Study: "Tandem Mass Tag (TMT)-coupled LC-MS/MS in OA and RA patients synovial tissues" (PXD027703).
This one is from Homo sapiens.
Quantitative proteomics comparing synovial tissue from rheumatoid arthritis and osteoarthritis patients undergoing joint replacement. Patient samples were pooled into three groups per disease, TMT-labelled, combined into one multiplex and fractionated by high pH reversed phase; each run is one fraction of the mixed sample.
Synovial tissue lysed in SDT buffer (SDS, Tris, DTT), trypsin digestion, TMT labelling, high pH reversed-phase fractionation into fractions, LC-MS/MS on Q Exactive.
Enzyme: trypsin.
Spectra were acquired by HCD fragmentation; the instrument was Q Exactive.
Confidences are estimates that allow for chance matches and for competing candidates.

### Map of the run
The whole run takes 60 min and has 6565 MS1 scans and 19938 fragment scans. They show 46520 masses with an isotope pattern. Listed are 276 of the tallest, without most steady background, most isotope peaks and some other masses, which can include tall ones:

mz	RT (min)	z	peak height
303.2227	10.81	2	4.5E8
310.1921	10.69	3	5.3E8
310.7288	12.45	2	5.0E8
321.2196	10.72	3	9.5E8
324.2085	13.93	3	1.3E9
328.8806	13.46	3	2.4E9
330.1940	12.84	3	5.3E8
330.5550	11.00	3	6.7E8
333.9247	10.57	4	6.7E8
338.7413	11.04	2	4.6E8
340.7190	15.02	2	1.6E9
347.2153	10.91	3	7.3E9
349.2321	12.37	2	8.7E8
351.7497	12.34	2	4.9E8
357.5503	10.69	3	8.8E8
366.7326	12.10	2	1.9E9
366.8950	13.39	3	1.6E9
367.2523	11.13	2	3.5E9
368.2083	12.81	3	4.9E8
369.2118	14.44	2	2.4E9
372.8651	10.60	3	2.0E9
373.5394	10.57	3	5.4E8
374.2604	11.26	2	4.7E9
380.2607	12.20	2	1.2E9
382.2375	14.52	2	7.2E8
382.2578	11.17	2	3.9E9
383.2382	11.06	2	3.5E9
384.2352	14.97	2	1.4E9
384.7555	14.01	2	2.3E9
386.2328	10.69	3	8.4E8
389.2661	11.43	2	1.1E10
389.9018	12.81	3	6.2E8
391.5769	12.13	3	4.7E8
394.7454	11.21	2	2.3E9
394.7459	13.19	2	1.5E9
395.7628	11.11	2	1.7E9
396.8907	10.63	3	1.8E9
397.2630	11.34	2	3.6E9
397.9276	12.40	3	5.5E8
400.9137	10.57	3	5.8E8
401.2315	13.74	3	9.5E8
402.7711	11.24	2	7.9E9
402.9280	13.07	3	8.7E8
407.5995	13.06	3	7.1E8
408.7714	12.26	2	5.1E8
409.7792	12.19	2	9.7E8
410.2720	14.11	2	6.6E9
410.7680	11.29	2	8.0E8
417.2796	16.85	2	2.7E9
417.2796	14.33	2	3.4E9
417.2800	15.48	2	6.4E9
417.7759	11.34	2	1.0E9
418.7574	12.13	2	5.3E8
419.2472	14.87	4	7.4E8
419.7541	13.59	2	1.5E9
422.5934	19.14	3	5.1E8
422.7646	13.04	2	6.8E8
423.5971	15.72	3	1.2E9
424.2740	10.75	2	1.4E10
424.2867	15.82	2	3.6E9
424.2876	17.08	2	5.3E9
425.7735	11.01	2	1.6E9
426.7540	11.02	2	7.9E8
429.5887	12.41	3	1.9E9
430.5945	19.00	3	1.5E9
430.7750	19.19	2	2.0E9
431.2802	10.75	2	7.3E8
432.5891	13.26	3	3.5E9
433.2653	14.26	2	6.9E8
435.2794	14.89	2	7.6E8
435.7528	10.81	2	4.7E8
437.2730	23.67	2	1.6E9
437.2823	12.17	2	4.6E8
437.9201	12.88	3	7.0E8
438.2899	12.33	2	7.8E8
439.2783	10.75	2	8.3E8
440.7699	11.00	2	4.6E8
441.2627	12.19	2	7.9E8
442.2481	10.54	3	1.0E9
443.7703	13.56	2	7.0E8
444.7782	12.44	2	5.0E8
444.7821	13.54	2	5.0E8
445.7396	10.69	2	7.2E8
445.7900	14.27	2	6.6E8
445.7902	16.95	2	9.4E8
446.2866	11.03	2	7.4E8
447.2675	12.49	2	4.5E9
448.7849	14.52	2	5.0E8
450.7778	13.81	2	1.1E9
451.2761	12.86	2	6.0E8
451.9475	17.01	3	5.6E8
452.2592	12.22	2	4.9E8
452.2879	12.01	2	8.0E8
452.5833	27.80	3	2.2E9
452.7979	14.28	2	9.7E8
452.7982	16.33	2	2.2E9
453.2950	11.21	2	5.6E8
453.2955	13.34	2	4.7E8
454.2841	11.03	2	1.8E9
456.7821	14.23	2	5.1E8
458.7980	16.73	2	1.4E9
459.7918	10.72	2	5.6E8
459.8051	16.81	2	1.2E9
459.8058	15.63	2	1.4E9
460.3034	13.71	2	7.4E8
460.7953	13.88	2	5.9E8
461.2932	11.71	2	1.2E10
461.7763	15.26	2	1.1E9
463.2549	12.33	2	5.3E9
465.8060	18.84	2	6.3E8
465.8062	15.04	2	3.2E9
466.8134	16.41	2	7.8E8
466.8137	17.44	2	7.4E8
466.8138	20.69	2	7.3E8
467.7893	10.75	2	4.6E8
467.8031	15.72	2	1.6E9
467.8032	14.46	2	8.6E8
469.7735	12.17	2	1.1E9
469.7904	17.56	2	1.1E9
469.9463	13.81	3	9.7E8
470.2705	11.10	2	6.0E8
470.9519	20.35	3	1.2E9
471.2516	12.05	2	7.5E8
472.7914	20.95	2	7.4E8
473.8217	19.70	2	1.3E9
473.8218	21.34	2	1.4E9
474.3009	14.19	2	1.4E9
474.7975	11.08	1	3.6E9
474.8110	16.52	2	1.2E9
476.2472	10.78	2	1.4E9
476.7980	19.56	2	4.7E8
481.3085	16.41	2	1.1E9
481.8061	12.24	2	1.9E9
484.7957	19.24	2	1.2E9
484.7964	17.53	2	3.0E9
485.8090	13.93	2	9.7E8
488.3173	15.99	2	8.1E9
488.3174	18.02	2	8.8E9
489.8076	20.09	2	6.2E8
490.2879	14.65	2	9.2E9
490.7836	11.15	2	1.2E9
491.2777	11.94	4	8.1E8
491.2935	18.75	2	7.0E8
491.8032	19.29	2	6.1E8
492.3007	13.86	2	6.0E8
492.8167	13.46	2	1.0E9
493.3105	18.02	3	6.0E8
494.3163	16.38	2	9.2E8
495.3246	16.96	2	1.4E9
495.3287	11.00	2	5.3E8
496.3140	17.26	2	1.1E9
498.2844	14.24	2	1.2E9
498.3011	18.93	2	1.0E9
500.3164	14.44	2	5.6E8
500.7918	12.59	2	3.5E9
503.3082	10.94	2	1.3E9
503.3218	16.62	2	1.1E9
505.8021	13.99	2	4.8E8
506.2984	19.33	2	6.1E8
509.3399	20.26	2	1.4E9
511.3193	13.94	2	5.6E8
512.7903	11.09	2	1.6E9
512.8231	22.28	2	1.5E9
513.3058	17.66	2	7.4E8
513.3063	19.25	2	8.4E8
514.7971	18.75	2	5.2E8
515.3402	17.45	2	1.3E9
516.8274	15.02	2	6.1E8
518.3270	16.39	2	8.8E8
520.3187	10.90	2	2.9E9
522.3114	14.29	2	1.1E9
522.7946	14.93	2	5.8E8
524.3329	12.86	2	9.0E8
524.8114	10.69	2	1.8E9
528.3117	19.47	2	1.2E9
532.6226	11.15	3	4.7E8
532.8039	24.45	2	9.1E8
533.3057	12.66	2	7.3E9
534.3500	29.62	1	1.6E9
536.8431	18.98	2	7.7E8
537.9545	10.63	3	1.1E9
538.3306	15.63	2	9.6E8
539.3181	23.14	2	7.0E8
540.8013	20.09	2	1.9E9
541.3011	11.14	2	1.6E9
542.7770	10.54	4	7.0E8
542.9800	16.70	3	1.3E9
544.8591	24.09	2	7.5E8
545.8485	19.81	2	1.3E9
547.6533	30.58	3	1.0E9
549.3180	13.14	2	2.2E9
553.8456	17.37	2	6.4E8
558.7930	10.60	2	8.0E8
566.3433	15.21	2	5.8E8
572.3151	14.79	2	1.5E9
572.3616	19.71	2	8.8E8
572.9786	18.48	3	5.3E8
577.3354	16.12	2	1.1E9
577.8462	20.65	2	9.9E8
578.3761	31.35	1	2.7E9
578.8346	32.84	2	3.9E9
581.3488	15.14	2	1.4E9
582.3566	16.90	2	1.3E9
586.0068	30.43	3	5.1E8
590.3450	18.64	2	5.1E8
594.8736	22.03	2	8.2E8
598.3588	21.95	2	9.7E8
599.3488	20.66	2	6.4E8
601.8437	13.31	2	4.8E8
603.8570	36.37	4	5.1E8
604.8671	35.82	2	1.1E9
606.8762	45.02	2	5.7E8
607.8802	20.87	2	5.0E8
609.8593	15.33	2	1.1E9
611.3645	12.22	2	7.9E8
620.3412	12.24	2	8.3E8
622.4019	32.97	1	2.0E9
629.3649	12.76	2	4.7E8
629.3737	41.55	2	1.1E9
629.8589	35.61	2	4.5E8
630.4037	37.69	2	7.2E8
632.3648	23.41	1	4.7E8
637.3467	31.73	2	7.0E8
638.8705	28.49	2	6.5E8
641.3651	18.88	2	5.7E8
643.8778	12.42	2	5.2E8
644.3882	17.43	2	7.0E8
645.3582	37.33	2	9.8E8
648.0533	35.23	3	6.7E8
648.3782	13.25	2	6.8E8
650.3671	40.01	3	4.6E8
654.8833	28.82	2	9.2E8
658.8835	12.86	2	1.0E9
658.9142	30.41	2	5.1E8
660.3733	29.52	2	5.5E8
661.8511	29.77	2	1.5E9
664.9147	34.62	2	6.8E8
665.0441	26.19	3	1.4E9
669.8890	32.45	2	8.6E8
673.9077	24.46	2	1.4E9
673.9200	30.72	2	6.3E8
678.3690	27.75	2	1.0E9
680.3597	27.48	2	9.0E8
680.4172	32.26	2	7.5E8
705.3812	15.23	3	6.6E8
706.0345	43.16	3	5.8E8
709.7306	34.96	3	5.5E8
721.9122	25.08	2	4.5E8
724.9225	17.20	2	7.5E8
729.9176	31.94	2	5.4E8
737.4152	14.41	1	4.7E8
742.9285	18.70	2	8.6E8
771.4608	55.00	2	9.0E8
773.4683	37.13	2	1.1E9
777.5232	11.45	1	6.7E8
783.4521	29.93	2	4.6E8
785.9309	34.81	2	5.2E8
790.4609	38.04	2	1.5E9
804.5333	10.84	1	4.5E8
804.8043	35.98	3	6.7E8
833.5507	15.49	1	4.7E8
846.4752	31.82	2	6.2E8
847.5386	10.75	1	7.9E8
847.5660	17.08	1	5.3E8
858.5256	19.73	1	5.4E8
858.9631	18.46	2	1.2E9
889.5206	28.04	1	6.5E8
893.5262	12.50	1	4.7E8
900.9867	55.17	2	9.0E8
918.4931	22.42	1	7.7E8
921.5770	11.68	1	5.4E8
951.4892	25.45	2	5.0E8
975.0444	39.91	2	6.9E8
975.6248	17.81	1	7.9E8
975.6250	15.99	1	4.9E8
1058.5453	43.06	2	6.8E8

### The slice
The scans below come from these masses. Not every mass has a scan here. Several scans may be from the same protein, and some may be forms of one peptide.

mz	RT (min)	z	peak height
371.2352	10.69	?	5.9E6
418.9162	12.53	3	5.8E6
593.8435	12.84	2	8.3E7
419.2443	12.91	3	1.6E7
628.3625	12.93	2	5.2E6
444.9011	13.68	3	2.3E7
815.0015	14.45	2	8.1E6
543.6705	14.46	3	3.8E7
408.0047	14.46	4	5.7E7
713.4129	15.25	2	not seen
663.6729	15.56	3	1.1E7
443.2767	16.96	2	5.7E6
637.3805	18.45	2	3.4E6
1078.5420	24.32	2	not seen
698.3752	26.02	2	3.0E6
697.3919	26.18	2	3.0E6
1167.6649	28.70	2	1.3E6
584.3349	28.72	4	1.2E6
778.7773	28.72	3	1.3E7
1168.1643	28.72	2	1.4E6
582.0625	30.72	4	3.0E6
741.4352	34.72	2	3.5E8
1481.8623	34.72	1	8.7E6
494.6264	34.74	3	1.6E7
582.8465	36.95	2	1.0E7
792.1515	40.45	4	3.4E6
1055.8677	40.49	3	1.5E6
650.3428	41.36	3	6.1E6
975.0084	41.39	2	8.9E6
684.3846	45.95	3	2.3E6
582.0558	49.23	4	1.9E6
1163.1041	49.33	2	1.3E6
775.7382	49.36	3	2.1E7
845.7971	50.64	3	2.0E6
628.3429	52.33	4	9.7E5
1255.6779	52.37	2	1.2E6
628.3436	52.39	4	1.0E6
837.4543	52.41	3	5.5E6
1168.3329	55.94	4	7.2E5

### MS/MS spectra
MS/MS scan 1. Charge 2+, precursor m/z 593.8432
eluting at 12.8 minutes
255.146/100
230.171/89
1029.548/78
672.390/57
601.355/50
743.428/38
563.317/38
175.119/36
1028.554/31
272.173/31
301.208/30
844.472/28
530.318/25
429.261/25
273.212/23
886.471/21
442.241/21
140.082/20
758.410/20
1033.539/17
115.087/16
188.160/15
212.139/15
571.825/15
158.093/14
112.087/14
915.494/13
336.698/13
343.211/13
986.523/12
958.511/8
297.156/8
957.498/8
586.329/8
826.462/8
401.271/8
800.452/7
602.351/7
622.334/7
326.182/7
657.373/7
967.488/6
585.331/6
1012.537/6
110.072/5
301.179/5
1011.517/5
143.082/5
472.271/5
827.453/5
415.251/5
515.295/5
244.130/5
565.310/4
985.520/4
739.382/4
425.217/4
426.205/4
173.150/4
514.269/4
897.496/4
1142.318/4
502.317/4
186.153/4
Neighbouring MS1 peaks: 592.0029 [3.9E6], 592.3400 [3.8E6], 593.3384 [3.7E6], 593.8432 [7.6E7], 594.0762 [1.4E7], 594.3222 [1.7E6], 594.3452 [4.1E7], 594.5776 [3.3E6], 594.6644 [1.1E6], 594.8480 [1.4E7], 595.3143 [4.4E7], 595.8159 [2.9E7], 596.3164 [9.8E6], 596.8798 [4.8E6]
Peak assignments: 175.119 = y1, 272.173 = y2, 343.211 = y3, 515.295 = y5, 586.329 = y6, 657.373 = y7, 758.410 = y8, 886.471 = y9, 301.208 = b1, 429.261 = b2, 530.318 = b3, 601.355 = b4, 672.390 = b5, 743.428 = b6, 844.472 = b7, 915.494 = b8, 158.093 = y1-NH3, 255.146 = y2-NH3, 326.182 = y3-NH3, 826.462 = b7-H2O, 827.453 = b7-NH3, 897.496 = b8-H2O, 273.212 = a1, 401.271 = a2, 502.317 = a3, 585.331 = precursor-NH3^2, 115.087 = int AA-CO, 143.082 = int AA, 244.130 = int TAA, 112.087 = immonium R-NH3, 230.171 = cleaved tag
Matches:
1. (+229.16)-AQTAAATAPR, almost certain, 99%

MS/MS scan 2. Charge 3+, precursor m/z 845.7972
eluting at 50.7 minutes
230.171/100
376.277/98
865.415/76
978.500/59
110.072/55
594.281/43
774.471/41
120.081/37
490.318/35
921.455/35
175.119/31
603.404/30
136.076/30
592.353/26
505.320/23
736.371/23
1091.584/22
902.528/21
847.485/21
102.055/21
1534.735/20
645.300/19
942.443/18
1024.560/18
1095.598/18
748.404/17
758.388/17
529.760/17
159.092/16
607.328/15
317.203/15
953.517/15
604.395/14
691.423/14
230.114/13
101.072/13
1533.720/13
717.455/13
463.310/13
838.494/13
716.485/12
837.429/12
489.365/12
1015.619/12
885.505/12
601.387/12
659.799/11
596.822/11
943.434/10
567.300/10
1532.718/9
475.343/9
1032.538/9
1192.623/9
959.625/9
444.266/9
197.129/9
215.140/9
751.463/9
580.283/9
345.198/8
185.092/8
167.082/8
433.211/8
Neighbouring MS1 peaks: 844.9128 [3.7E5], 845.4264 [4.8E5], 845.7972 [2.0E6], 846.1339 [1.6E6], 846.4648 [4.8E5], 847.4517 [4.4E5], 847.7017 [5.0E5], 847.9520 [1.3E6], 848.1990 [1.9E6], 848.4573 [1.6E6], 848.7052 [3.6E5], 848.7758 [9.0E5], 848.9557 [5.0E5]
Peak assignments: 376.277 = y1, 490.318 = y2, 603.404 = y3, 774.471 = y5, 902.528 = y6, 1015.619 = y7, 345.198 = b1, 444.266 = b2, 607.328 = b3, 736.371 = b4, 865.415 = b5, 978.500 = b6, 1091.584 = b7, 1192.623 = b8, 885.505 = y6-NH3, 317.203 = a1, 101.072 = immonium Q, 102.055 = immonium E, 136.076 = immonium Y, 230.171 = cleaved tag
Matches:
1. (+229.16)-DVYEELLTQAEIQGNINK(+229.16), almost certain, 99%

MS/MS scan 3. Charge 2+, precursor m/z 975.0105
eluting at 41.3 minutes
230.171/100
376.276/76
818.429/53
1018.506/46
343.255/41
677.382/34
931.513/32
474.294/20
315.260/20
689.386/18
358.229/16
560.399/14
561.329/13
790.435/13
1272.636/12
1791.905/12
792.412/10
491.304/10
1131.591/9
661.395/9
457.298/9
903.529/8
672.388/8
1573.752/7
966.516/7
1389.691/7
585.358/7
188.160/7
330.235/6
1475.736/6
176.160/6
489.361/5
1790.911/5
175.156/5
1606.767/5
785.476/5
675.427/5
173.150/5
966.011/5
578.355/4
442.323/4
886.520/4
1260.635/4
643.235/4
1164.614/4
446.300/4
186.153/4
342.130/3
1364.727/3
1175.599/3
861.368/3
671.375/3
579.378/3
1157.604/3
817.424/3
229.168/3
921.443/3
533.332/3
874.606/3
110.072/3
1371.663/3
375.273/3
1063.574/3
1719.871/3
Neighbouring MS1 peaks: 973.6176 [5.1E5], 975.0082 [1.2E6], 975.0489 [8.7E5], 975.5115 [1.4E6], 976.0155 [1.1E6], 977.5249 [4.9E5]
Peak assignments: 376.276 = y1, 491.304 = y2, 677.382 = y3, 792.412 = y4, 1018.506 = y6, 1131.591 = y7, 1260.635 = y8, 1475.736 = y10, 1606.767 = y11, 343.255 = b1, 474.294 = b2, 561.329 = b3, 689.386 = b4, 818.429 = b5, 931.513 = b6, 1157.604 = b8, 1272.636 = b9, 1573.752 = b11, 1371.663 = y9-NH3, 671.375 = b4-H2O, 315.260 = a1, 446.300 = a2, 533.332 = a3, 661.395 = a4, 790.435 = a5, 966.011 = precursor-H2O^2, 342.130 = int PED, 643.235 = int PEDWD, 230.171 = cleaved tag, 966.516 = precursor-H2O^2 iso1
Matches:
1. (+229.16)-LMSQELPEDWDK(+229.16), almost certain, 99%

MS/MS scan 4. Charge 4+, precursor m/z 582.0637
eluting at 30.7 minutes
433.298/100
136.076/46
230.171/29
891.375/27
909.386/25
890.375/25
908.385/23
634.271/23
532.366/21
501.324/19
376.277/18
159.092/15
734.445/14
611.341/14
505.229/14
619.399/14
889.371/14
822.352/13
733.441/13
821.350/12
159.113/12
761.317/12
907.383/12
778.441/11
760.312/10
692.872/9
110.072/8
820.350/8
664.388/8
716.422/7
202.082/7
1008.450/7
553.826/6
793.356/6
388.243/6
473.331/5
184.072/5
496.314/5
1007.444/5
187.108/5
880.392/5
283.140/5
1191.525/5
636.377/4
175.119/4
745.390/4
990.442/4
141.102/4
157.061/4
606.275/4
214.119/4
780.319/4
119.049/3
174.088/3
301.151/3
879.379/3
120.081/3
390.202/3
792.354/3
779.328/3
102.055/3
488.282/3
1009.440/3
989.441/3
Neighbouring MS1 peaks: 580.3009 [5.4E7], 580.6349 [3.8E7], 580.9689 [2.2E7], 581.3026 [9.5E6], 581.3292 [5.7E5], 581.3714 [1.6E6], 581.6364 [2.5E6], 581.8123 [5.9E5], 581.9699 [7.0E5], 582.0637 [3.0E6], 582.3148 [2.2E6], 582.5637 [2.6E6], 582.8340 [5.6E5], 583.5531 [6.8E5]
Peak assignments: 376.277 = y1, 496.314 = y4^2, 553.826 = y5^2, 611.341 = y6^2, 692.872 = y7^2, 388.243 = b2, 501.324 = b3, 664.388 = b4, 473.331 = a3, 102.055 = immonium E, 136.076 = immonium Y, 230.171 = cleaved tag
Matches:
1. (+229.16)-TGLYNYYDDEK(+229.16)EK(+229.16), almost certain, 99%

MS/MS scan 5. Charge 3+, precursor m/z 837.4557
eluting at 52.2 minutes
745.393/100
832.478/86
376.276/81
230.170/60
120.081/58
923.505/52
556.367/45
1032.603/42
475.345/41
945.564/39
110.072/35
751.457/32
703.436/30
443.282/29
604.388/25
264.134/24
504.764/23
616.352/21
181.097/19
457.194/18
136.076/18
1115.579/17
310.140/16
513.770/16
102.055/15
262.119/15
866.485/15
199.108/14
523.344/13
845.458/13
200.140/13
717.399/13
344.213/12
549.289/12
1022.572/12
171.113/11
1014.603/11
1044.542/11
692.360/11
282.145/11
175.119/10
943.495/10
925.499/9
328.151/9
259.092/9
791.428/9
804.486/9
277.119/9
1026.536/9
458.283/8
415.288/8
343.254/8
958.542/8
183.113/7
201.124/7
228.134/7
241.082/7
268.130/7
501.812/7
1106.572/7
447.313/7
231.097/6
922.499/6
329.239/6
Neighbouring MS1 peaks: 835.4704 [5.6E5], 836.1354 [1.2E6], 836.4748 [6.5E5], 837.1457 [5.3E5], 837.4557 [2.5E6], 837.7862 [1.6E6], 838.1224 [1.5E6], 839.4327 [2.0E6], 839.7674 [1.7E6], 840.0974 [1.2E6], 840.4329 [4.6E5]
Peak assignments: 376.276 = y1, 475.345 = y2, 604.388 = y3, 751.457 = y4, 866.485 = y5, 923.505 = y6, 1022.572 = y7, 344.213 = b1, 443.282 = b2, 556.367 = b3, 703.436 = b4, 832.478 = b5, 945.564 = b6, 1032.603 = b7, 415.288 = a2, 804.486 = a5, 171.113 = int PT-CO, 181.097 = int PT-H2O, 183.113 = int IS-H2O, 199.108 = int PT, 201.124 = int IS, 231.097 = int TE, 241.082 = int EE-H2O, 259.092 = int EE, 277.119 = int FE, 310.140 = int PTE-H2O, 328.151 = int PTE, 457.194 = int PTEE, 102.055 = immonium E, 120.081 = immonium F, 230.170 = cleaved tag
Matches:
1. (+229.16)-NVIFEISPTEEVGDFEVK(+229.16), almost certain, 99%

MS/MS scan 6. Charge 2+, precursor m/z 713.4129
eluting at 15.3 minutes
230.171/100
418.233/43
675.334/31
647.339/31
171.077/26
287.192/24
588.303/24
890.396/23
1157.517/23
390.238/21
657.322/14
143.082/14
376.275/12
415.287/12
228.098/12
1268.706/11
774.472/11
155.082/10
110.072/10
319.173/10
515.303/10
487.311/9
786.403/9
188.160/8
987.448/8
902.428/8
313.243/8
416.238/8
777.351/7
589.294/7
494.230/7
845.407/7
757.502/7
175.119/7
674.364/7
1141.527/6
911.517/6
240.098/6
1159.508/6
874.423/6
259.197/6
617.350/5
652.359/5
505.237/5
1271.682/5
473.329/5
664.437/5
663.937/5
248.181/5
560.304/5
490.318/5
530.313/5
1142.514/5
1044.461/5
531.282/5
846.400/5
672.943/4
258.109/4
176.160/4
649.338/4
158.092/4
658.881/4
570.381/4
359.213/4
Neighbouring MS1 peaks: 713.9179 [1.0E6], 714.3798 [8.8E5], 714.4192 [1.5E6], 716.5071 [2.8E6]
Peak assignments: 376.275 = y1, 490.318 = y2, 774.472 = y6, 911.517 = y7, 359.213 = b1, 416.238 = b2, 515.303 = b3, 652.359 = b4, 487.311 = a3, 110.072 = immonium H, 230.171 = cleaved tag
Matches:
1. (+229.16)-EGVHGGGLNK(+229.16), highly likely, 90%

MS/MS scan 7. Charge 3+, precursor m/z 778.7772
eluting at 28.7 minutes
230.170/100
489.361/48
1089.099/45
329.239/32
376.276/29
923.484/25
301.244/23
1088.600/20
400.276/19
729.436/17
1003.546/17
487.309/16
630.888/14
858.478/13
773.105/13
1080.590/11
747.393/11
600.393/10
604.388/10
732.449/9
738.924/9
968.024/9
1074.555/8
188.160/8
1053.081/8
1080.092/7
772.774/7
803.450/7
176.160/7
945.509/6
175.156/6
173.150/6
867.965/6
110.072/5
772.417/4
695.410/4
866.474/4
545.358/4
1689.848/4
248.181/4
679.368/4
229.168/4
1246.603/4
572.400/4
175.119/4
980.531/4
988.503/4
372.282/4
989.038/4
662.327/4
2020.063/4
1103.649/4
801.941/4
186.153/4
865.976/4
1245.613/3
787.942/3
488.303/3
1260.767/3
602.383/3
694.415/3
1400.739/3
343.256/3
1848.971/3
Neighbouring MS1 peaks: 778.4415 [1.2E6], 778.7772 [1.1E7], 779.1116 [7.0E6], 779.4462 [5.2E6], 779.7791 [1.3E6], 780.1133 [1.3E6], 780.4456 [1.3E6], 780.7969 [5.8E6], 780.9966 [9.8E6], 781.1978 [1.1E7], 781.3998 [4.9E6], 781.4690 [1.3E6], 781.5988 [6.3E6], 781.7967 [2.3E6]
Peak assignments: 376.276 = y1, 489.361 = y2, 604.388 = y3, 732.449 = y4, 545.358 = y5^2, 602.383 = y6^2, 1260.767 = y7, 630.888 = y7^2, 695.410 = y8^2, 738.924 = y9^2, 803.450 = y10^2, 867.965 = y11^2, 968.024 = y13^2, 1003.546 = y14^2, 329.239 = b1, 400.276 = b2, 487.309 = b3, 600.393 = b4, 729.436 = b5, 858.478 = b6, 945.509 = b7, 1074.555 = b8, 1245.613 = b10, 801.941 = b11^2, 865.976 = b12^2, 923.484 = b13^2, 301.244 = a1, 372.282 = a2, 572.400 = a4, 772.774 = precursor-H2O^3, 773.105 = precursor-NH3^3, 230.170 = cleaved tag, 866.474 = b12^2 iso1
Matches:
1. (+229.16)-VASLEESEGNK(+229.16)QDLK(+229.16), almost certain, 99%

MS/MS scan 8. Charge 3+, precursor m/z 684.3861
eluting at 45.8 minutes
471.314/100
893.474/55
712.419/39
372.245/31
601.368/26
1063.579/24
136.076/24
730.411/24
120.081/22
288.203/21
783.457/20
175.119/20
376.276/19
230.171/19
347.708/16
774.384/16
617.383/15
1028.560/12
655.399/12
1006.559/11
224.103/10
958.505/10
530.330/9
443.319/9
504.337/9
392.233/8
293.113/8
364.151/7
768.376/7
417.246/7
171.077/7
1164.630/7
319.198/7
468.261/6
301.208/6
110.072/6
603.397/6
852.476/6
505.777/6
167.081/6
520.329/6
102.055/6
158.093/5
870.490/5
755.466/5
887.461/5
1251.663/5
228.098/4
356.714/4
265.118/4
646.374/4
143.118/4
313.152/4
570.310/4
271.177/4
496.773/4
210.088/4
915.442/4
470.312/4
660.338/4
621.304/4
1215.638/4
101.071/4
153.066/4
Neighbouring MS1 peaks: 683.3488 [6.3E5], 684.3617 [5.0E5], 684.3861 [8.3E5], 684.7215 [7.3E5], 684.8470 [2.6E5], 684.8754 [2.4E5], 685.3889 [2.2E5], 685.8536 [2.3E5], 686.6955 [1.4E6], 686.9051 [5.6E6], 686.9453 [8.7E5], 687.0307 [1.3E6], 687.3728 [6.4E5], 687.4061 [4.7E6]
Peak assignments: 376.276 = y1, 504.337 = y2, 603.397 = y3, 417.246 = y5^2, 660.338 = b4, 774.384 = b5, 887.461 = b6, 958.505 = b7, 101.071 = immonium Q, 102.055 = immonium E, 120.081 = immonium F, 230.171 = cleaved tag
Matches:
1. (+229.16)-SIN(+0.98)DNIAIFTEVQK(+229.16), more likely than not, 70%
2. (+229.16)-SINDN(+0.98)IAIFTEVQK(+229.16), less likely, 5%

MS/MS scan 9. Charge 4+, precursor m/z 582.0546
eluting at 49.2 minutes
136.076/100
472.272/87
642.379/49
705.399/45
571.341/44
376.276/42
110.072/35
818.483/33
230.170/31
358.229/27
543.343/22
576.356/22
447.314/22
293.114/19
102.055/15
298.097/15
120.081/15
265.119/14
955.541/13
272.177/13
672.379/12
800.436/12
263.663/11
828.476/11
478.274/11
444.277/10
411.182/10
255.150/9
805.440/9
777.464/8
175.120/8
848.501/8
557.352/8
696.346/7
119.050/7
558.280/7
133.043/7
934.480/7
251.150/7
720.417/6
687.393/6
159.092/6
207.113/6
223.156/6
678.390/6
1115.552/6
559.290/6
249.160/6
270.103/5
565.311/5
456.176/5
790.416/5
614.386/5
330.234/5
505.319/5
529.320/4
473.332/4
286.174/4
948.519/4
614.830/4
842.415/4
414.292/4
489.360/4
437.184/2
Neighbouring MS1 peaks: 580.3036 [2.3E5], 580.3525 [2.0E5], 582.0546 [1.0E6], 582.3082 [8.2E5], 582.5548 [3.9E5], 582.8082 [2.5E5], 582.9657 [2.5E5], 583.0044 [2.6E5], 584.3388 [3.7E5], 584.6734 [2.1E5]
Peak assignments: 376.276 = y1, 447.314 = y2, 576.356 = y3, 705.399 = y4, 818.483 = y5, 955.541 = y6, 478.274 = y6^2, 614.830 = y8^2, 842.415 = y11^2, 358.229 = b1, 472.272 = b2, 571.341 = b3, 642.379 = b4, 805.440 = b5, 934.480 = b6, 687.393 = y4-H2O, 330.234 = a1, 444.277 = a2, 543.343 = a3, 614.386 = a4, 223.156 = int HL-CO, 251.150 = int HL, 265.119 = int YE-CO, 270.103 = int C(+57.02)H-CO, 293.114 = int YE, 298.097 = int C(+57.02)H, 411.182 = int LC(+57.02)H, 437.184 = int YLC(+57.02), 456.176 = int YEY, 102.055 = immonium E, 110.072 = immonium H, 133.043 = immonium C(cam), 136.076 = immonium Y, 230.170 = cleaved tag
Matches:
1. (+229.16)-QNVAYEYLC(+57.02)HLEEAK(+229.16), almost certain, 99%

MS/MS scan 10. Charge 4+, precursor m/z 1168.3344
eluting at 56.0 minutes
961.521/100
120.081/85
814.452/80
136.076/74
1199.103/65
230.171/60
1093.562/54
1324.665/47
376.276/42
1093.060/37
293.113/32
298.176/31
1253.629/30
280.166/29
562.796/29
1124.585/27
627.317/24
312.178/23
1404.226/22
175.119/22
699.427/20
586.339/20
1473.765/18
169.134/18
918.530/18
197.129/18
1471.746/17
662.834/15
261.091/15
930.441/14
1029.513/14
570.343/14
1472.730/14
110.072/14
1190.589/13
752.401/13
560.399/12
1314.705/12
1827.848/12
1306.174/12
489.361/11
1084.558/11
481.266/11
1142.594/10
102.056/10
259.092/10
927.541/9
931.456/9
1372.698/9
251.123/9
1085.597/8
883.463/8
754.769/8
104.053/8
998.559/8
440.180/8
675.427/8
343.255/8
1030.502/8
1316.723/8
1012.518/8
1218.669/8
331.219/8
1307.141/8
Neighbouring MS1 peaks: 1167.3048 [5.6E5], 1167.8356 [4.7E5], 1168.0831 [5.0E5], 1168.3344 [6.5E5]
Peak assignments: 175.119 = y1, 312.178 = y2, 930.441 = y7, 1029.513 = y8, 1142.594 = y9, 1827.848 = y15, 1093.060 = y16^2, 1199.103 = y18^2, 1306.174 = y20^2, 1404.226 = y22^2, 343.255 = b1, 586.339 = b3, 699.427 = b4, 814.452 = b5, 961.521 = b6, 1124.585 = b7, 1253.629 = b8, 1324.665 = b9, 1471.746 = b10, 562.796 = y9-H2O^2, 627.317 = y10-H2O^2, 1190.589 = y18-NH3^2, 169.134 = int PV-CO, 197.129 = int PV, 259.092 = int EE, 261.091 = int ME, 280.166 = int PVT-H2O, 293.113 = int YE, 298.176 = int PVT, 440.180 = int FYE, 570.343 = int PDK(+229.16), 102.056 = immonium E, 104.053 = immonium M, 110.072 = immonium H, 120.081 = immonium F, 136.076 = immonium Y, 230.171 = cleaved tag, 1093.562 = y16^2 iso1
Matches:
1. (+229.16)-LNEIDFYEAFMEEPVTIPDK(+229.16)PNSEEEIVNFVEEHR picked at isotope +3, almost certain, 99%

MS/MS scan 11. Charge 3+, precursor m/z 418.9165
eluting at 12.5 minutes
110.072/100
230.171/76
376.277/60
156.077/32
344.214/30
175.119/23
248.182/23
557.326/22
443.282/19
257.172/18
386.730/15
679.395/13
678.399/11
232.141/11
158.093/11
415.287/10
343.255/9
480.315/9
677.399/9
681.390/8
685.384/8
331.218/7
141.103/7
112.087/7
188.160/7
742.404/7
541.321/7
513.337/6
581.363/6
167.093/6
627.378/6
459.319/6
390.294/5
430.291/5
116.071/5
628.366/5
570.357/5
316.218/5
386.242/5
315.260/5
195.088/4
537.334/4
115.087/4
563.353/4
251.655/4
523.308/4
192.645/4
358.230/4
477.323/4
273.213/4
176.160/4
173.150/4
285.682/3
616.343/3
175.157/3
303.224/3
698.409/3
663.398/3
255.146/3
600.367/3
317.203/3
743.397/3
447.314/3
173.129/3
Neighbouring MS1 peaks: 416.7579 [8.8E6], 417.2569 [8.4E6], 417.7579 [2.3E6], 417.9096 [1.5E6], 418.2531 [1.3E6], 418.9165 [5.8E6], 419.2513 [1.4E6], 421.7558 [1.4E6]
Peak assignments: 376.277 = y1, 513.337 = y2, 257.172 = y2^2, 570.357 = y3, 285.682 = y3^2, 627.378 = y4, 344.214 = b1, 443.282 = b2, 557.326 = b3, 628.366 = b4, 685.384 = b5, 742.404 = b6, 681.390 = y5-NH3, 316.218 = a1, 415.287 = a2, 600.367 = a4, 167.093 = int GH-CO, 195.088 = int GH, 110.072 = immonium H, 230.171 = cleaved tag
Matches:
1. (+229.16)-NVNAGGHK(+229.16), almost certain, 99%

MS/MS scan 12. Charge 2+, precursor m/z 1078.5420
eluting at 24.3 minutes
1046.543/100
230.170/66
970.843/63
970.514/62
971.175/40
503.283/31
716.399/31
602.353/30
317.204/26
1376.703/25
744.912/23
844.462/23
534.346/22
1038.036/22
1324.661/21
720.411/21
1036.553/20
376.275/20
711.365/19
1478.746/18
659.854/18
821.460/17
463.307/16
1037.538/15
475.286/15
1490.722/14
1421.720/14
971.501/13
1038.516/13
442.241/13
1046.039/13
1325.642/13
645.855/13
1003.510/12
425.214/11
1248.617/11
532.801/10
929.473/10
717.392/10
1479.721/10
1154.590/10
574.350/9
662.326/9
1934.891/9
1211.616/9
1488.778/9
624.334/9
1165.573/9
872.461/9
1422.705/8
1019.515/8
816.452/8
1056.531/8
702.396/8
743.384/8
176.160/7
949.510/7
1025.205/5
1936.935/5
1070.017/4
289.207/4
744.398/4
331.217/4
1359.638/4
Peak assignments: 376.275 = y1, 463.307 = y2, 534.346 = y3, 720.411 = y5, 821.460 = y6, 949.510 = y7, 1036.553 = y8, 317.204 = b1, 503.283 = b2, 602.353 = b3, 716.399 = b4, 844.462 = b5, 702.396 = y5-H2O, 1019.515 = y8-NH3, 1056.531 = b7-CH4SO, 289.207 = a1, 475.286 = a2, 574.350 = a3, 1046.543 = precursor-CH4SO^2, 1070.017 = precursor-NH3^2, 230.170 = cleaved tag
Matches:
1. (+229.16)-SWVNQM(+15.99)ESQTGEASK(+229.16), almost certain, 99%

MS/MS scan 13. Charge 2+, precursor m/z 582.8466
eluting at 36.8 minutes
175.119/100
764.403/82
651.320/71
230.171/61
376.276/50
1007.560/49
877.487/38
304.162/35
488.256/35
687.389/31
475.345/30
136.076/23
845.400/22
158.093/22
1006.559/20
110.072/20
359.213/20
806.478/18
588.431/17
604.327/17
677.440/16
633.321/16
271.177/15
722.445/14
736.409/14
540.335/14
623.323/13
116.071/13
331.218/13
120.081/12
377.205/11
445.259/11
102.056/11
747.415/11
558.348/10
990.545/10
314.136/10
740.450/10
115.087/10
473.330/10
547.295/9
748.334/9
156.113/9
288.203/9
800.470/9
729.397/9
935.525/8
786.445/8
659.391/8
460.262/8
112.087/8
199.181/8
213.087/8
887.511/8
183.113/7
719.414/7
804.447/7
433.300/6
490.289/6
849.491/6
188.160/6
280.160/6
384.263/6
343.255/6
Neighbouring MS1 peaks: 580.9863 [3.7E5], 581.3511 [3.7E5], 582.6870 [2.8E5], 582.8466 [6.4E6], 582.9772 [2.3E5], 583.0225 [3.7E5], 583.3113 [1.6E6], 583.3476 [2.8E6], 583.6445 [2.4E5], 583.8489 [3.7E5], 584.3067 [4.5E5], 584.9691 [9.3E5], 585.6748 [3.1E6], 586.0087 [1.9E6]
Peak assignments: 175.119 = y1, 288.203 = y2, 677.440 = y5, 806.478 = y6, 359.213 = b1, 488.256 = b2, 651.320 = b3, 764.403 = b4, 877.487 = b5, 158.093 = y1-NH3, 271.177 = y2-NH3, 384.263 = y3-NH3, 331.218 = a1, 460.262 = a2, 623.323 = a3, 736.409 = a4, 849.491 = a5, 102.056 = immonium E, 112.087 = immonium R-NH3, 136.076 = immonium Y, 230.171 = cleaved tag
Matches:
1. (+229.16)-EEYLLLR, almost certain, 99%

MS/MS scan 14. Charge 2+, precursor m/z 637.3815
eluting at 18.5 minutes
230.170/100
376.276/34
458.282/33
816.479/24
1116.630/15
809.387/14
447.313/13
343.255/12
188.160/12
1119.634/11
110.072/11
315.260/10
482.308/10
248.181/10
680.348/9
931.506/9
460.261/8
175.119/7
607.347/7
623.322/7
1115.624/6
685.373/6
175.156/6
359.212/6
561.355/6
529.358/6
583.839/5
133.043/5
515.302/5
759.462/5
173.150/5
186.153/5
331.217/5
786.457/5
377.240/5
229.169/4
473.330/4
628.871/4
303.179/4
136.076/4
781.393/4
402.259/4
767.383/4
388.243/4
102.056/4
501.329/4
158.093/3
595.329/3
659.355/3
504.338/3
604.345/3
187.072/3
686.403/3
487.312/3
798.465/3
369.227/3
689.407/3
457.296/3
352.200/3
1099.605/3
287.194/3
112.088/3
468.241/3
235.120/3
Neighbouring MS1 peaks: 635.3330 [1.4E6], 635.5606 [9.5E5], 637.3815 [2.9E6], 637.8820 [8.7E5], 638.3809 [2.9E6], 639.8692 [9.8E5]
Peak assignments: 376.276 = y1, 504.338 = y2, 561.355 = y3, 759.462 = y5, 816.479 = y6, 931.506 = y7, 343.255 = b1, 458.282 = b2, 515.302 = b3, 798.465 = y6-H2O, 315.260 = a1, 487.312 = a3, 628.871 = precursor-NH3^2, 230.170 = cleaved tag
Matches:
1. (+229.16)-IDGPTGQK(+229.16), almost certain, 99%

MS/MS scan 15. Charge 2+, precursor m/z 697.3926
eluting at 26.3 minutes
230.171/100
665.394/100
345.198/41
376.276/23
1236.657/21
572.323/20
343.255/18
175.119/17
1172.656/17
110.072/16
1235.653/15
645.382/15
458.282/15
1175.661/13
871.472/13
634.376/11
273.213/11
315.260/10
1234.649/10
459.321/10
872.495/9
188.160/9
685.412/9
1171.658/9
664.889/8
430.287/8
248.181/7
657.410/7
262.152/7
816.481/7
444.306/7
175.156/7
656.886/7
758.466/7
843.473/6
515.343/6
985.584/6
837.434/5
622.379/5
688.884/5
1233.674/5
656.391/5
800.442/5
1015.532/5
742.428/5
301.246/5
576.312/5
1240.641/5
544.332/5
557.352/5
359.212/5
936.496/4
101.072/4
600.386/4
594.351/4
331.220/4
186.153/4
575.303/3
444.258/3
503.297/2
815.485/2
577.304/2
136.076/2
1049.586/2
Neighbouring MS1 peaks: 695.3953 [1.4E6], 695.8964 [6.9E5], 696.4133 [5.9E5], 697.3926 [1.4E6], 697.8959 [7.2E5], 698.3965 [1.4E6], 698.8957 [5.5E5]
Peak assignments: 376.276 = y1, 936.496 = y6, 1049.586 = y7, 345.198 = b1, 458.282 = b2, 572.323 = b3, 685.412 = b4, 742.428 = b5, 871.472 = b6, 645.382 = y4-CH4SO, 758.466 = y5-CH4SO, 985.584 = y7-CH4SO, 430.287 = a2, 544.332 = a3, 657.410 = a4, 843.473 = a6, 665.394 = precursor-CH4SO^2, 688.884 = precursor-NH3^2, 230.171 = cleaved tag
Matches:
1. (+229.16)-DLNLGEM(+15.99)K(+229.16), about even, 60%
2. (+229.16)-DIVAGDMSK(+229.16), less likely, 30%

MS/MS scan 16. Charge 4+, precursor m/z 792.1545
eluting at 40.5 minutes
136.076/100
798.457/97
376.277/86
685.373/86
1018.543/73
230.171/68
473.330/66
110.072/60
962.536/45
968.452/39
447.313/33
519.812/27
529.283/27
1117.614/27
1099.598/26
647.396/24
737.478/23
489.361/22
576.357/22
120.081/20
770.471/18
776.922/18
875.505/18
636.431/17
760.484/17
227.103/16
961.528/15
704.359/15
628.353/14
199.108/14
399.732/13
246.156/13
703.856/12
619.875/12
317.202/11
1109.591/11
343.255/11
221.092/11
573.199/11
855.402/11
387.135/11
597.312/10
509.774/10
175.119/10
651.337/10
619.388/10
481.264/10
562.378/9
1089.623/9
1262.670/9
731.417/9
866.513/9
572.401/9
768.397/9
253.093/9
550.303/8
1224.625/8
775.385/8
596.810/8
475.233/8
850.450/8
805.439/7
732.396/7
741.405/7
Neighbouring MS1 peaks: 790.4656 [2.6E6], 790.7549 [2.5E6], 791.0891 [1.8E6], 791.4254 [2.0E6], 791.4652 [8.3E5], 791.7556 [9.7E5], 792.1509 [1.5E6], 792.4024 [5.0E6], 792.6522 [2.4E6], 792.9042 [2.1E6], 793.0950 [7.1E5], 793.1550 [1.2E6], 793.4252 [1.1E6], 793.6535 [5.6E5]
Peak assignments: 376.277 = y1, 447.313 = y2, 576.357 = y3, 647.396 = y4, 760.484 = y5, 875.505 = y6, 962.536 = y7, 1099.598 = y8, 550.303 = y8^2, 1262.670 = y9, 775.385 = y12^2, 855.402 = y13^2, 968.452 = y15^2, 317.202 = b1, 529.283 = b3, 628.353 = b4, 685.373 = b5, 798.457 = b6, 961.528 = b7, 1018.543 = b8, 1117.614 = b9, 1089.623 = a9, 199.108 = int PE-CO, 221.092 = int YG, 227.103 = int PE, 387.135 = int PEC(+57.02), 573.199 = int PEC(+57.02)GE, 110.072 = immonium H, 136.076 = immonium Y, 230.171 = cleaved tag
Matches:
1. (+229.16)-SPDVGLYGVIPEC(+57.02)GETYHSDLAEAK(+229.16), almost certain, 99%

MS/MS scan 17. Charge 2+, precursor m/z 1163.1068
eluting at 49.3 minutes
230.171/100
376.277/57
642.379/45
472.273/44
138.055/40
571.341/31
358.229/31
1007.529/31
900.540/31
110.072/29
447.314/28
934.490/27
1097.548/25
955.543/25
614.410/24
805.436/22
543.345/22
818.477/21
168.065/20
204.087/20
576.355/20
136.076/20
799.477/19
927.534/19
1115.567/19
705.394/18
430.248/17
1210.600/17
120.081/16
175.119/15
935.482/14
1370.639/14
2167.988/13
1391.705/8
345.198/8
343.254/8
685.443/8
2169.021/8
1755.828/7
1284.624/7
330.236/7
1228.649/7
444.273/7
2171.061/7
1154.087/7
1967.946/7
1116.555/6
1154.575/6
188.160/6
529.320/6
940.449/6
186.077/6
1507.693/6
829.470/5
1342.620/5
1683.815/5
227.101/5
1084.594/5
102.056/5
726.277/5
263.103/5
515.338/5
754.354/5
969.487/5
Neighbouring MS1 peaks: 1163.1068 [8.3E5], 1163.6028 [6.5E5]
The same neutral mass as scan 9, in a different charge state and at about the same time. Recurring here: scan 9's b5, b6, y1, y2, y3, y4, y5 and y6.
Peak assignments: 376.277 = y1, 447.314 = y2, 576.355 = y3, 705.394 = y4, 818.477 = y5, 955.543 = y6, 1115.567 = y7, 1228.649 = y8, 1391.705 = y9, 1683.815 = y11, 1967.946 = y14, 358.229 = b1, 472.273 = b2, 571.341 = b3, 642.379 = b4, 805.436 = b5, 934.490 = b6, 1097.548 = b7, 1370.639 = b9, 1507.693 = b10, 754.354 = b10^2, 330.236 = a1, 444.273 = a2, 543.345 = a3, 1154.087 = precursor-H2O^2, 1154.575 = precursor-NH3^2, 102.056 = immonium E, 110.072 = immonium H, 136.076 = immonium Y, 230.171 = cleaved tag
Matches:
1. (+229.16)-QNVAYEYLC(+57.02)HLEEAK(+229.16), almost certain, 99%

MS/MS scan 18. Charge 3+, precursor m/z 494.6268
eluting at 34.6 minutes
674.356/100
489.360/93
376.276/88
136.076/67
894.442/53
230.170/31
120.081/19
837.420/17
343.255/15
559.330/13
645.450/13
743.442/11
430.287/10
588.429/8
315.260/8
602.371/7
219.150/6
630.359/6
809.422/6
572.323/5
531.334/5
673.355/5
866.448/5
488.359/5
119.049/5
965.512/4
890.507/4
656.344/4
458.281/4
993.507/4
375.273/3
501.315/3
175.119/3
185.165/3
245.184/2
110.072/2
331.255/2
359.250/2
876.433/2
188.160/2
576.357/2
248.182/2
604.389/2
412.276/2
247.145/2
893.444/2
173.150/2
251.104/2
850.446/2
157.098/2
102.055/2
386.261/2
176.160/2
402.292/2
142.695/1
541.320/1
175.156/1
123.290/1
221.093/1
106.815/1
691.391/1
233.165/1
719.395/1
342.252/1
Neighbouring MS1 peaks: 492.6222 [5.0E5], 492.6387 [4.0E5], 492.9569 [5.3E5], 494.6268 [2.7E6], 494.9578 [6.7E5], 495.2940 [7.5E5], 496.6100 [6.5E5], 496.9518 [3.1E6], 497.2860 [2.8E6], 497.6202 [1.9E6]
Peak assignments: 376.276 = y1, 489.360 = y2, 245.184 = y2^2, 588.429 = y3, 645.450 = y4, 343.255 = b1, 430.287 = b2, 559.330 = b3, 674.356 = b4, 837.420 = b5, 894.442 = b6, 993.507 = b7, 359.250 = y1-NH3, 412.276 = b2-H2O, 541.320 = b3-H2O, 656.344 = b4-H2O, 876.433 = b6-H2O, 315.260 = a1, 402.292 = a2, 531.334 = a3, 809.422 = a5, 866.448 = a6, 965.512 = a7, 157.098 = int GV, 221.093 = int YG, 102.055 = immonium E, 136.076 = immonium Y, 230.170 = cleaved tag
Matches:
1. (+229.16)-LSEDYGVLK(+229.16), almost certain, 99%

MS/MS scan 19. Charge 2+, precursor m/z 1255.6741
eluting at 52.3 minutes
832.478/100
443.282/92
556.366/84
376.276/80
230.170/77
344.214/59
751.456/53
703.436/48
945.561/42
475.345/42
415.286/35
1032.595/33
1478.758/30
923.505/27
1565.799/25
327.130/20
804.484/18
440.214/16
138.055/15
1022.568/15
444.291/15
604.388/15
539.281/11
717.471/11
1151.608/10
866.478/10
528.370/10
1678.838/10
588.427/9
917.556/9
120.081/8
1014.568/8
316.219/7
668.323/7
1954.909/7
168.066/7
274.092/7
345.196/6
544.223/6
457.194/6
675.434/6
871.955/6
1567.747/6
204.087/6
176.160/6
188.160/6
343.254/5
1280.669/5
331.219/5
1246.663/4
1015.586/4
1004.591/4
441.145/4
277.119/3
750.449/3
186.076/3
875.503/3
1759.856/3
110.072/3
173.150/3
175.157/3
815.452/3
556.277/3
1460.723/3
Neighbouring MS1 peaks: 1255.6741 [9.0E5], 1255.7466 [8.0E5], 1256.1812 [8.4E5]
The same neutral mass as scan 5, in a different charge state and at about the same time. The peaks in common include that scan's b7, y1, y2, y3, y4, y5, y6 and y7.
Peak assignments: 376.276 = y1, 475.345 = y2, 604.388 = y3, 751.456 = y4, 866.478 = y5, 923.505 = y6, 1022.568 = y7, 1151.608 = y8, 1280.669 = y9, 1478.758 = y11, 1565.799 = y12, 344.214 = b1, 443.282 = b2, 556.366 = b3, 703.436 = b4, 832.478 = b5, 945.561 = b6, 1032.595 = b7, 815.452 = b5-NH3, 316.219 = a1, 415.286 = a2, 528.370 = a3, 804.484 = a5, 1246.663 = precursor-H2O^2, 277.119 = int FE, 457.194 = int PTEE, 120.081 = immonium F, 230.170 = cleaved tag
Matches:
1. (+229.16)-NVIFEISPTEEVGDFEVK(+229.16), almost certain, 99%

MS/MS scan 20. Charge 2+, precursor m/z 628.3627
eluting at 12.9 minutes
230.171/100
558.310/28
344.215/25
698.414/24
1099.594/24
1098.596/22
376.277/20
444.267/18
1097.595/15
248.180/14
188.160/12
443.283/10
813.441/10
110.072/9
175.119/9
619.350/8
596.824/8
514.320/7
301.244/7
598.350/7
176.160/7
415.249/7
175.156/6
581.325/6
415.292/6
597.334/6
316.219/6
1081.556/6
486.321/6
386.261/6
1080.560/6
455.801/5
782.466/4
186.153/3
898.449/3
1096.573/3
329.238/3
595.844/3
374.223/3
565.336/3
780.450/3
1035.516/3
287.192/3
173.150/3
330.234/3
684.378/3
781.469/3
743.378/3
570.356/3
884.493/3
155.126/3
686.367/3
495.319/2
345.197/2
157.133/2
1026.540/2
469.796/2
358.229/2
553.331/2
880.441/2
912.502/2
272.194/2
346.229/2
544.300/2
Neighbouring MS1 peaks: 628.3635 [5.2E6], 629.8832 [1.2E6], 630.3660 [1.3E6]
Compared with scan 11, this peptide measures about 0.98 Da heavier. Recurring here: that scan's b1, b2, y1 and y3. Shifted by that mass: that scan's b3 to 558.310, b5 to 686.367.
Peak assignments: 376.277 = y1, 570.356 = y3, 698.414 = y5, 813.441 = y6, 912.502 = y7, 344.215 = b1, 443.283 = b2, 558.310 = b3, 686.367 = b5, 880.441 = b7, 553.331 = y3-NH3, 316.219 = a1, 415.292 = a2, 619.350 = precursor-H2O^2, 110.072 = immonium H, 230.171 = cleaved tag
Matches:
1. (+229.16)-NVN(+0.98)AGGHK(+229.16), almost certain, 99%

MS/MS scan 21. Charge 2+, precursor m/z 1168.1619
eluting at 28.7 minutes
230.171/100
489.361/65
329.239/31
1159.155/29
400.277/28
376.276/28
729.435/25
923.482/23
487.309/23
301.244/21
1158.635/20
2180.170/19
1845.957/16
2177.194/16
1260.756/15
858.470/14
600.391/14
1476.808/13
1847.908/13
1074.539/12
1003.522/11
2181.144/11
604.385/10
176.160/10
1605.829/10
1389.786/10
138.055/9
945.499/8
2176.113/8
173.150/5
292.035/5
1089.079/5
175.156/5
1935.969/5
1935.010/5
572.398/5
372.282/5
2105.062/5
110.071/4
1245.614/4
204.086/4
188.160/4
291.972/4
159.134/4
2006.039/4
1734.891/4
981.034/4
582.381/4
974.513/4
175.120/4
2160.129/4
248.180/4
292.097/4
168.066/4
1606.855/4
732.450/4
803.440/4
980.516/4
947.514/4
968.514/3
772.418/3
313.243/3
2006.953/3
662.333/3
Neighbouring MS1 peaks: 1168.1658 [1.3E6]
Peak assignments: 376.276 = y1, 489.361 = y2, 604.385 = y3, 732.450 = y4, 1260.756 = y7, 1389.786 = y8, 803.440 = y10^2, 1935.010 = y13, 329.239 = b1, 400.277 = b2, 487.309 = b3, 600.391 = b4, 729.435 = b5, 858.470 = b6, 945.499 = b7, 1074.539 = b8, 1245.614 = b10, 1845.957 = b13, 923.482 = b13^2, 582.381 = b4-H2O, 301.244 = a1, 372.282 = a2, 572.398 = a4, 1158.635 = precursor-H2O^2, 1159.155 = precursor-NH3^2, 230.171 = cleaved tag
Matches:
1. (+229.16)-VASLEESEGNK(+229.16)QDLK(+229.16) picked at isotope +1, almost certain, 99%

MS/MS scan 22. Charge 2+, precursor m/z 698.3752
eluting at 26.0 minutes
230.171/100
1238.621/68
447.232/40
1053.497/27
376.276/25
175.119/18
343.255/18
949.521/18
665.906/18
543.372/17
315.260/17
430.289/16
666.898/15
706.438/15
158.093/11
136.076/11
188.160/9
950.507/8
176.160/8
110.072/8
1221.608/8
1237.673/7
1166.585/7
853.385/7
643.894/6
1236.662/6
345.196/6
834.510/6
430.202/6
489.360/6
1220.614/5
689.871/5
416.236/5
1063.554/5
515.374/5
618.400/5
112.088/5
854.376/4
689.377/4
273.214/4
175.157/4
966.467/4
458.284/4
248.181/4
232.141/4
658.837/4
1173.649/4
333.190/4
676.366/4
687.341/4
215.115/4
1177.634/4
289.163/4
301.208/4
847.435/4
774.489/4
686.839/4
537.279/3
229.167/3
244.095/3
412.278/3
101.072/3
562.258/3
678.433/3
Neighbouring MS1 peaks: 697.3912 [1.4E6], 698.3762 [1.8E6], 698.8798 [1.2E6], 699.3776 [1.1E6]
Peak assignments: 175.119 = y1, 232.141 = y2, 333.190 = y3, 447.232 = y4, 562.258 = y5, 853.385 = y7, 966.467 = y8, 1053.497 = y9, 343.255 = b1, 430.289 = b2, 543.372 = b3, 706.438 = b4, 949.521 = b6, 1063.554 = b7, 158.093 = y1-NH3, 215.115 = y2-NH3, 430.202 = y4-NH3, 412.278 = b2-H2O, 315.260 = a1, 515.374 = a3, 689.377 = precursor-H2O^2, 689.871 = precursor-NH3^2, 244.095 = int QD, 101.072 = immonium Q, 112.088 = immonium R-NH3, 136.076 = immonium Y, 230.171 = cleaved tag
Matches:
1. (+229.16)-ISLYQDNTGR, almost certain, 99%

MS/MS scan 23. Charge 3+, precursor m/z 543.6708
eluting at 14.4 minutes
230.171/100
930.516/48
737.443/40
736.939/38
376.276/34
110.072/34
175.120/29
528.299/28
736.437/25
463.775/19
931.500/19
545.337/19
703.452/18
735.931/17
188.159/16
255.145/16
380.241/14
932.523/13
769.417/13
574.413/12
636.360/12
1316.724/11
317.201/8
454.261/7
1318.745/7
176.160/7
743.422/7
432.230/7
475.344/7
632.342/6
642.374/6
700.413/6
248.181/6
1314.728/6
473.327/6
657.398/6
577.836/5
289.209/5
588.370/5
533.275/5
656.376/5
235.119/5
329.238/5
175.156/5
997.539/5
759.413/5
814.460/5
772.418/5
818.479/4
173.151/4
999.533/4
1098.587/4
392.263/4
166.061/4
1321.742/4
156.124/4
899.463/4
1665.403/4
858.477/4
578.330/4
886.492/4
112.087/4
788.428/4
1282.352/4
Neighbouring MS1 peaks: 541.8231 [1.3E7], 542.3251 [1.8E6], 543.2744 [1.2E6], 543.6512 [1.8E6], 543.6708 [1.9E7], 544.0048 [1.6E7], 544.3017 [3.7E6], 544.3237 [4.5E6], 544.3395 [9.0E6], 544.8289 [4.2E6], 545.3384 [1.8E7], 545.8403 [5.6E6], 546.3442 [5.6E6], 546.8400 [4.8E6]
Peak assignments: 376.276 = y1, 475.344 = y2, 574.413 = y3, 703.452 = y4, 818.479 = y5, 588.370 = y6^2, 317.201 = b1, 454.261 = b2, 463.775 = b4^2, 528.299 = b5^2, 577.836 = b6^2, 289.209 = a1, 110.072 = immonium H, 230.171 = cleaved tag
Matches:
1. (+229.16)-SHK(+229.16)DEVVK(+229.16), almost certain, 99%

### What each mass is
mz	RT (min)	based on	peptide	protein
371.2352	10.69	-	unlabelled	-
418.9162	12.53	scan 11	(+229.16)-NVNAGGHK(+229.16)	VDAC1
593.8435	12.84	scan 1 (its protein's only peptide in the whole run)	(+229.16)-AQTAAATAPR	SDHB (rests on one peptide)
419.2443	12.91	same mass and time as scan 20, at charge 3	(+229.16)-NVN(+0.98)AGGHK(+229.16)	VDAC1
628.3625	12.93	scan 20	(+229.16)-NVN(+0.98)AGGHK(+229.16)	VDAC1
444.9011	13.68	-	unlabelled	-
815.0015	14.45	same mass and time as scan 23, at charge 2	(+229.16)-SHK(+229.16)DEVVK(+229.16)	IQGAP1
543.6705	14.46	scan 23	(+229.16)-SHK(+229.16)DEVVK(+229.16)	IQGAP1
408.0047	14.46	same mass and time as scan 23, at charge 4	(+229.16)-SHK(+229.16)DEVVK(+229.16)	IQGAP1
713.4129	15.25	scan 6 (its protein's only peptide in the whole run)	(+229.16)-EGVHGGGLNK(+229.16)	PFN2 (rests on one peptide)
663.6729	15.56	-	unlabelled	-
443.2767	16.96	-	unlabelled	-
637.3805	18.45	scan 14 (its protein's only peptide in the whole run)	(+229.16)-IDGPTGQK(+229.16)	LTBP1 (rests on one peptide)
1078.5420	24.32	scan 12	(+229.16)-SWVNQM(+15.99)ESQTGEASK(+229.16)	IQGAP1
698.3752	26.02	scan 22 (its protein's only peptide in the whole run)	(+229.16)-ISLYQDNTGR	MYOT (rests on one peptide)
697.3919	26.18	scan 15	(+229.16)-DLNLGEM(+15.99)K(+229.16) (uncertain)	PDCD4, if the peptide is right
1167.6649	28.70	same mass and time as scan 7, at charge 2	(+229.16)-VASLEESEGNK(+229.16)QDLK(+229.16)	CKAP4
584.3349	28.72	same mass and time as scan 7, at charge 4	(+229.16)-VASLEESEGNK(+229.16)QDLK(+229.16)	CKAP4
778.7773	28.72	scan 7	(+229.16)-VASLEESEGNK(+229.16)QDLK(+229.16)	CKAP4
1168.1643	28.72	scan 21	(+229.16)-VASLEESEGNK(+229.16)QDLK(+229.16) picked at isotope +1	CKAP4
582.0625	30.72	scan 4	(+229.16)-TGLYNYYDDEK(+229.16)EK(+229.16)	SERPINH1
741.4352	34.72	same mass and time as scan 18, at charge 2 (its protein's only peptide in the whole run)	(+229.16)-LSEDYGVLK(+229.16)	PRDX2 (rests on one peptide)
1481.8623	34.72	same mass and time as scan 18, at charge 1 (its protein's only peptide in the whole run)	(+229.16)-LSEDYGVLK(+229.16)	PRDX2 (rests on one peptide)
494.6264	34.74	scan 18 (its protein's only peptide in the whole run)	(+229.16)-LSEDYGVLK(+229.16)	PRDX2 (rests on one peptide)
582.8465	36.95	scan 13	(+229.16)-EEYLLLR	IQGAP1
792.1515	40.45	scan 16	(+229.16)-SPDVGLYGVIPEC(+57.02)GETYHSDLAEAK(+229.16)	IQGAP1
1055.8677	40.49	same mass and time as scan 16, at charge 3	(+229.16)-SPDVGLYGVIPEC(+57.02)GETYHSDLAEAK(+229.16)	IQGAP1
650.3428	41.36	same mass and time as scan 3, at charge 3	(+229.16)-LMSQELPEDWDK(+229.16)	P4HB
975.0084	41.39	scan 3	(+229.16)-LMSQELPEDWDK(+229.16)	P4HB
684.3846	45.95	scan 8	(+229.16)-SIN(+0.98)DNIAIFTEVQK(+229.16) (uncertain)	CKAP4, if the peptide is right
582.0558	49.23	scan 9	(+229.16)-QNVAYEYLC(+57.02)HLEEAK(+229.16)	IQGAP1
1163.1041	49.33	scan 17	(+229.16)-QNVAYEYLC(+57.02)HLEEAK(+229.16)	IQGAP1
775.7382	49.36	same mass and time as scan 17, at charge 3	(+229.16)-QNVAYEYLC(+57.02)HLEEAK(+229.16)	IQGAP1
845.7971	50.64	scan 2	(+229.16)-DVYEELLTQAEIQGNINK(+229.16)	IQGAP1
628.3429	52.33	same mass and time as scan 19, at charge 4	(+229.16)-NVIFEISPTEEVGDFEVK(+229.16)	IQGAP1
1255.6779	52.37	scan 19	(+229.16)-NVIFEISPTEEVGDFEVK(+229.16)	IQGAP1
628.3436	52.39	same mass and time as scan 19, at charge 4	(+229.16)-NVIFEISPTEEVGDFEVK(+229.16)	IQGAP1
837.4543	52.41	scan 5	(+229.16)-NVIFEISPTEEVGDFEVK(+229.16)	IQGAP1
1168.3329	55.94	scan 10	(+229.16)-LNEIDFYEAFMEEPVTIPDK(+229.16)PNSEEEIVNFVEEHR picked at isotope +3	CASQ1

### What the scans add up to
- Scans 2, 5, 9, 12, 13, 16, 17, 19 and 23: 7 peptides of Ras GTPase-activating-like protein IQGAP1 (IQGAP1, P46940). These scans cover residues 37-51, 285-302, 648-672, 804-811, 1018-1024, 1097-1111 and 1587-1604 of its 1657 residues.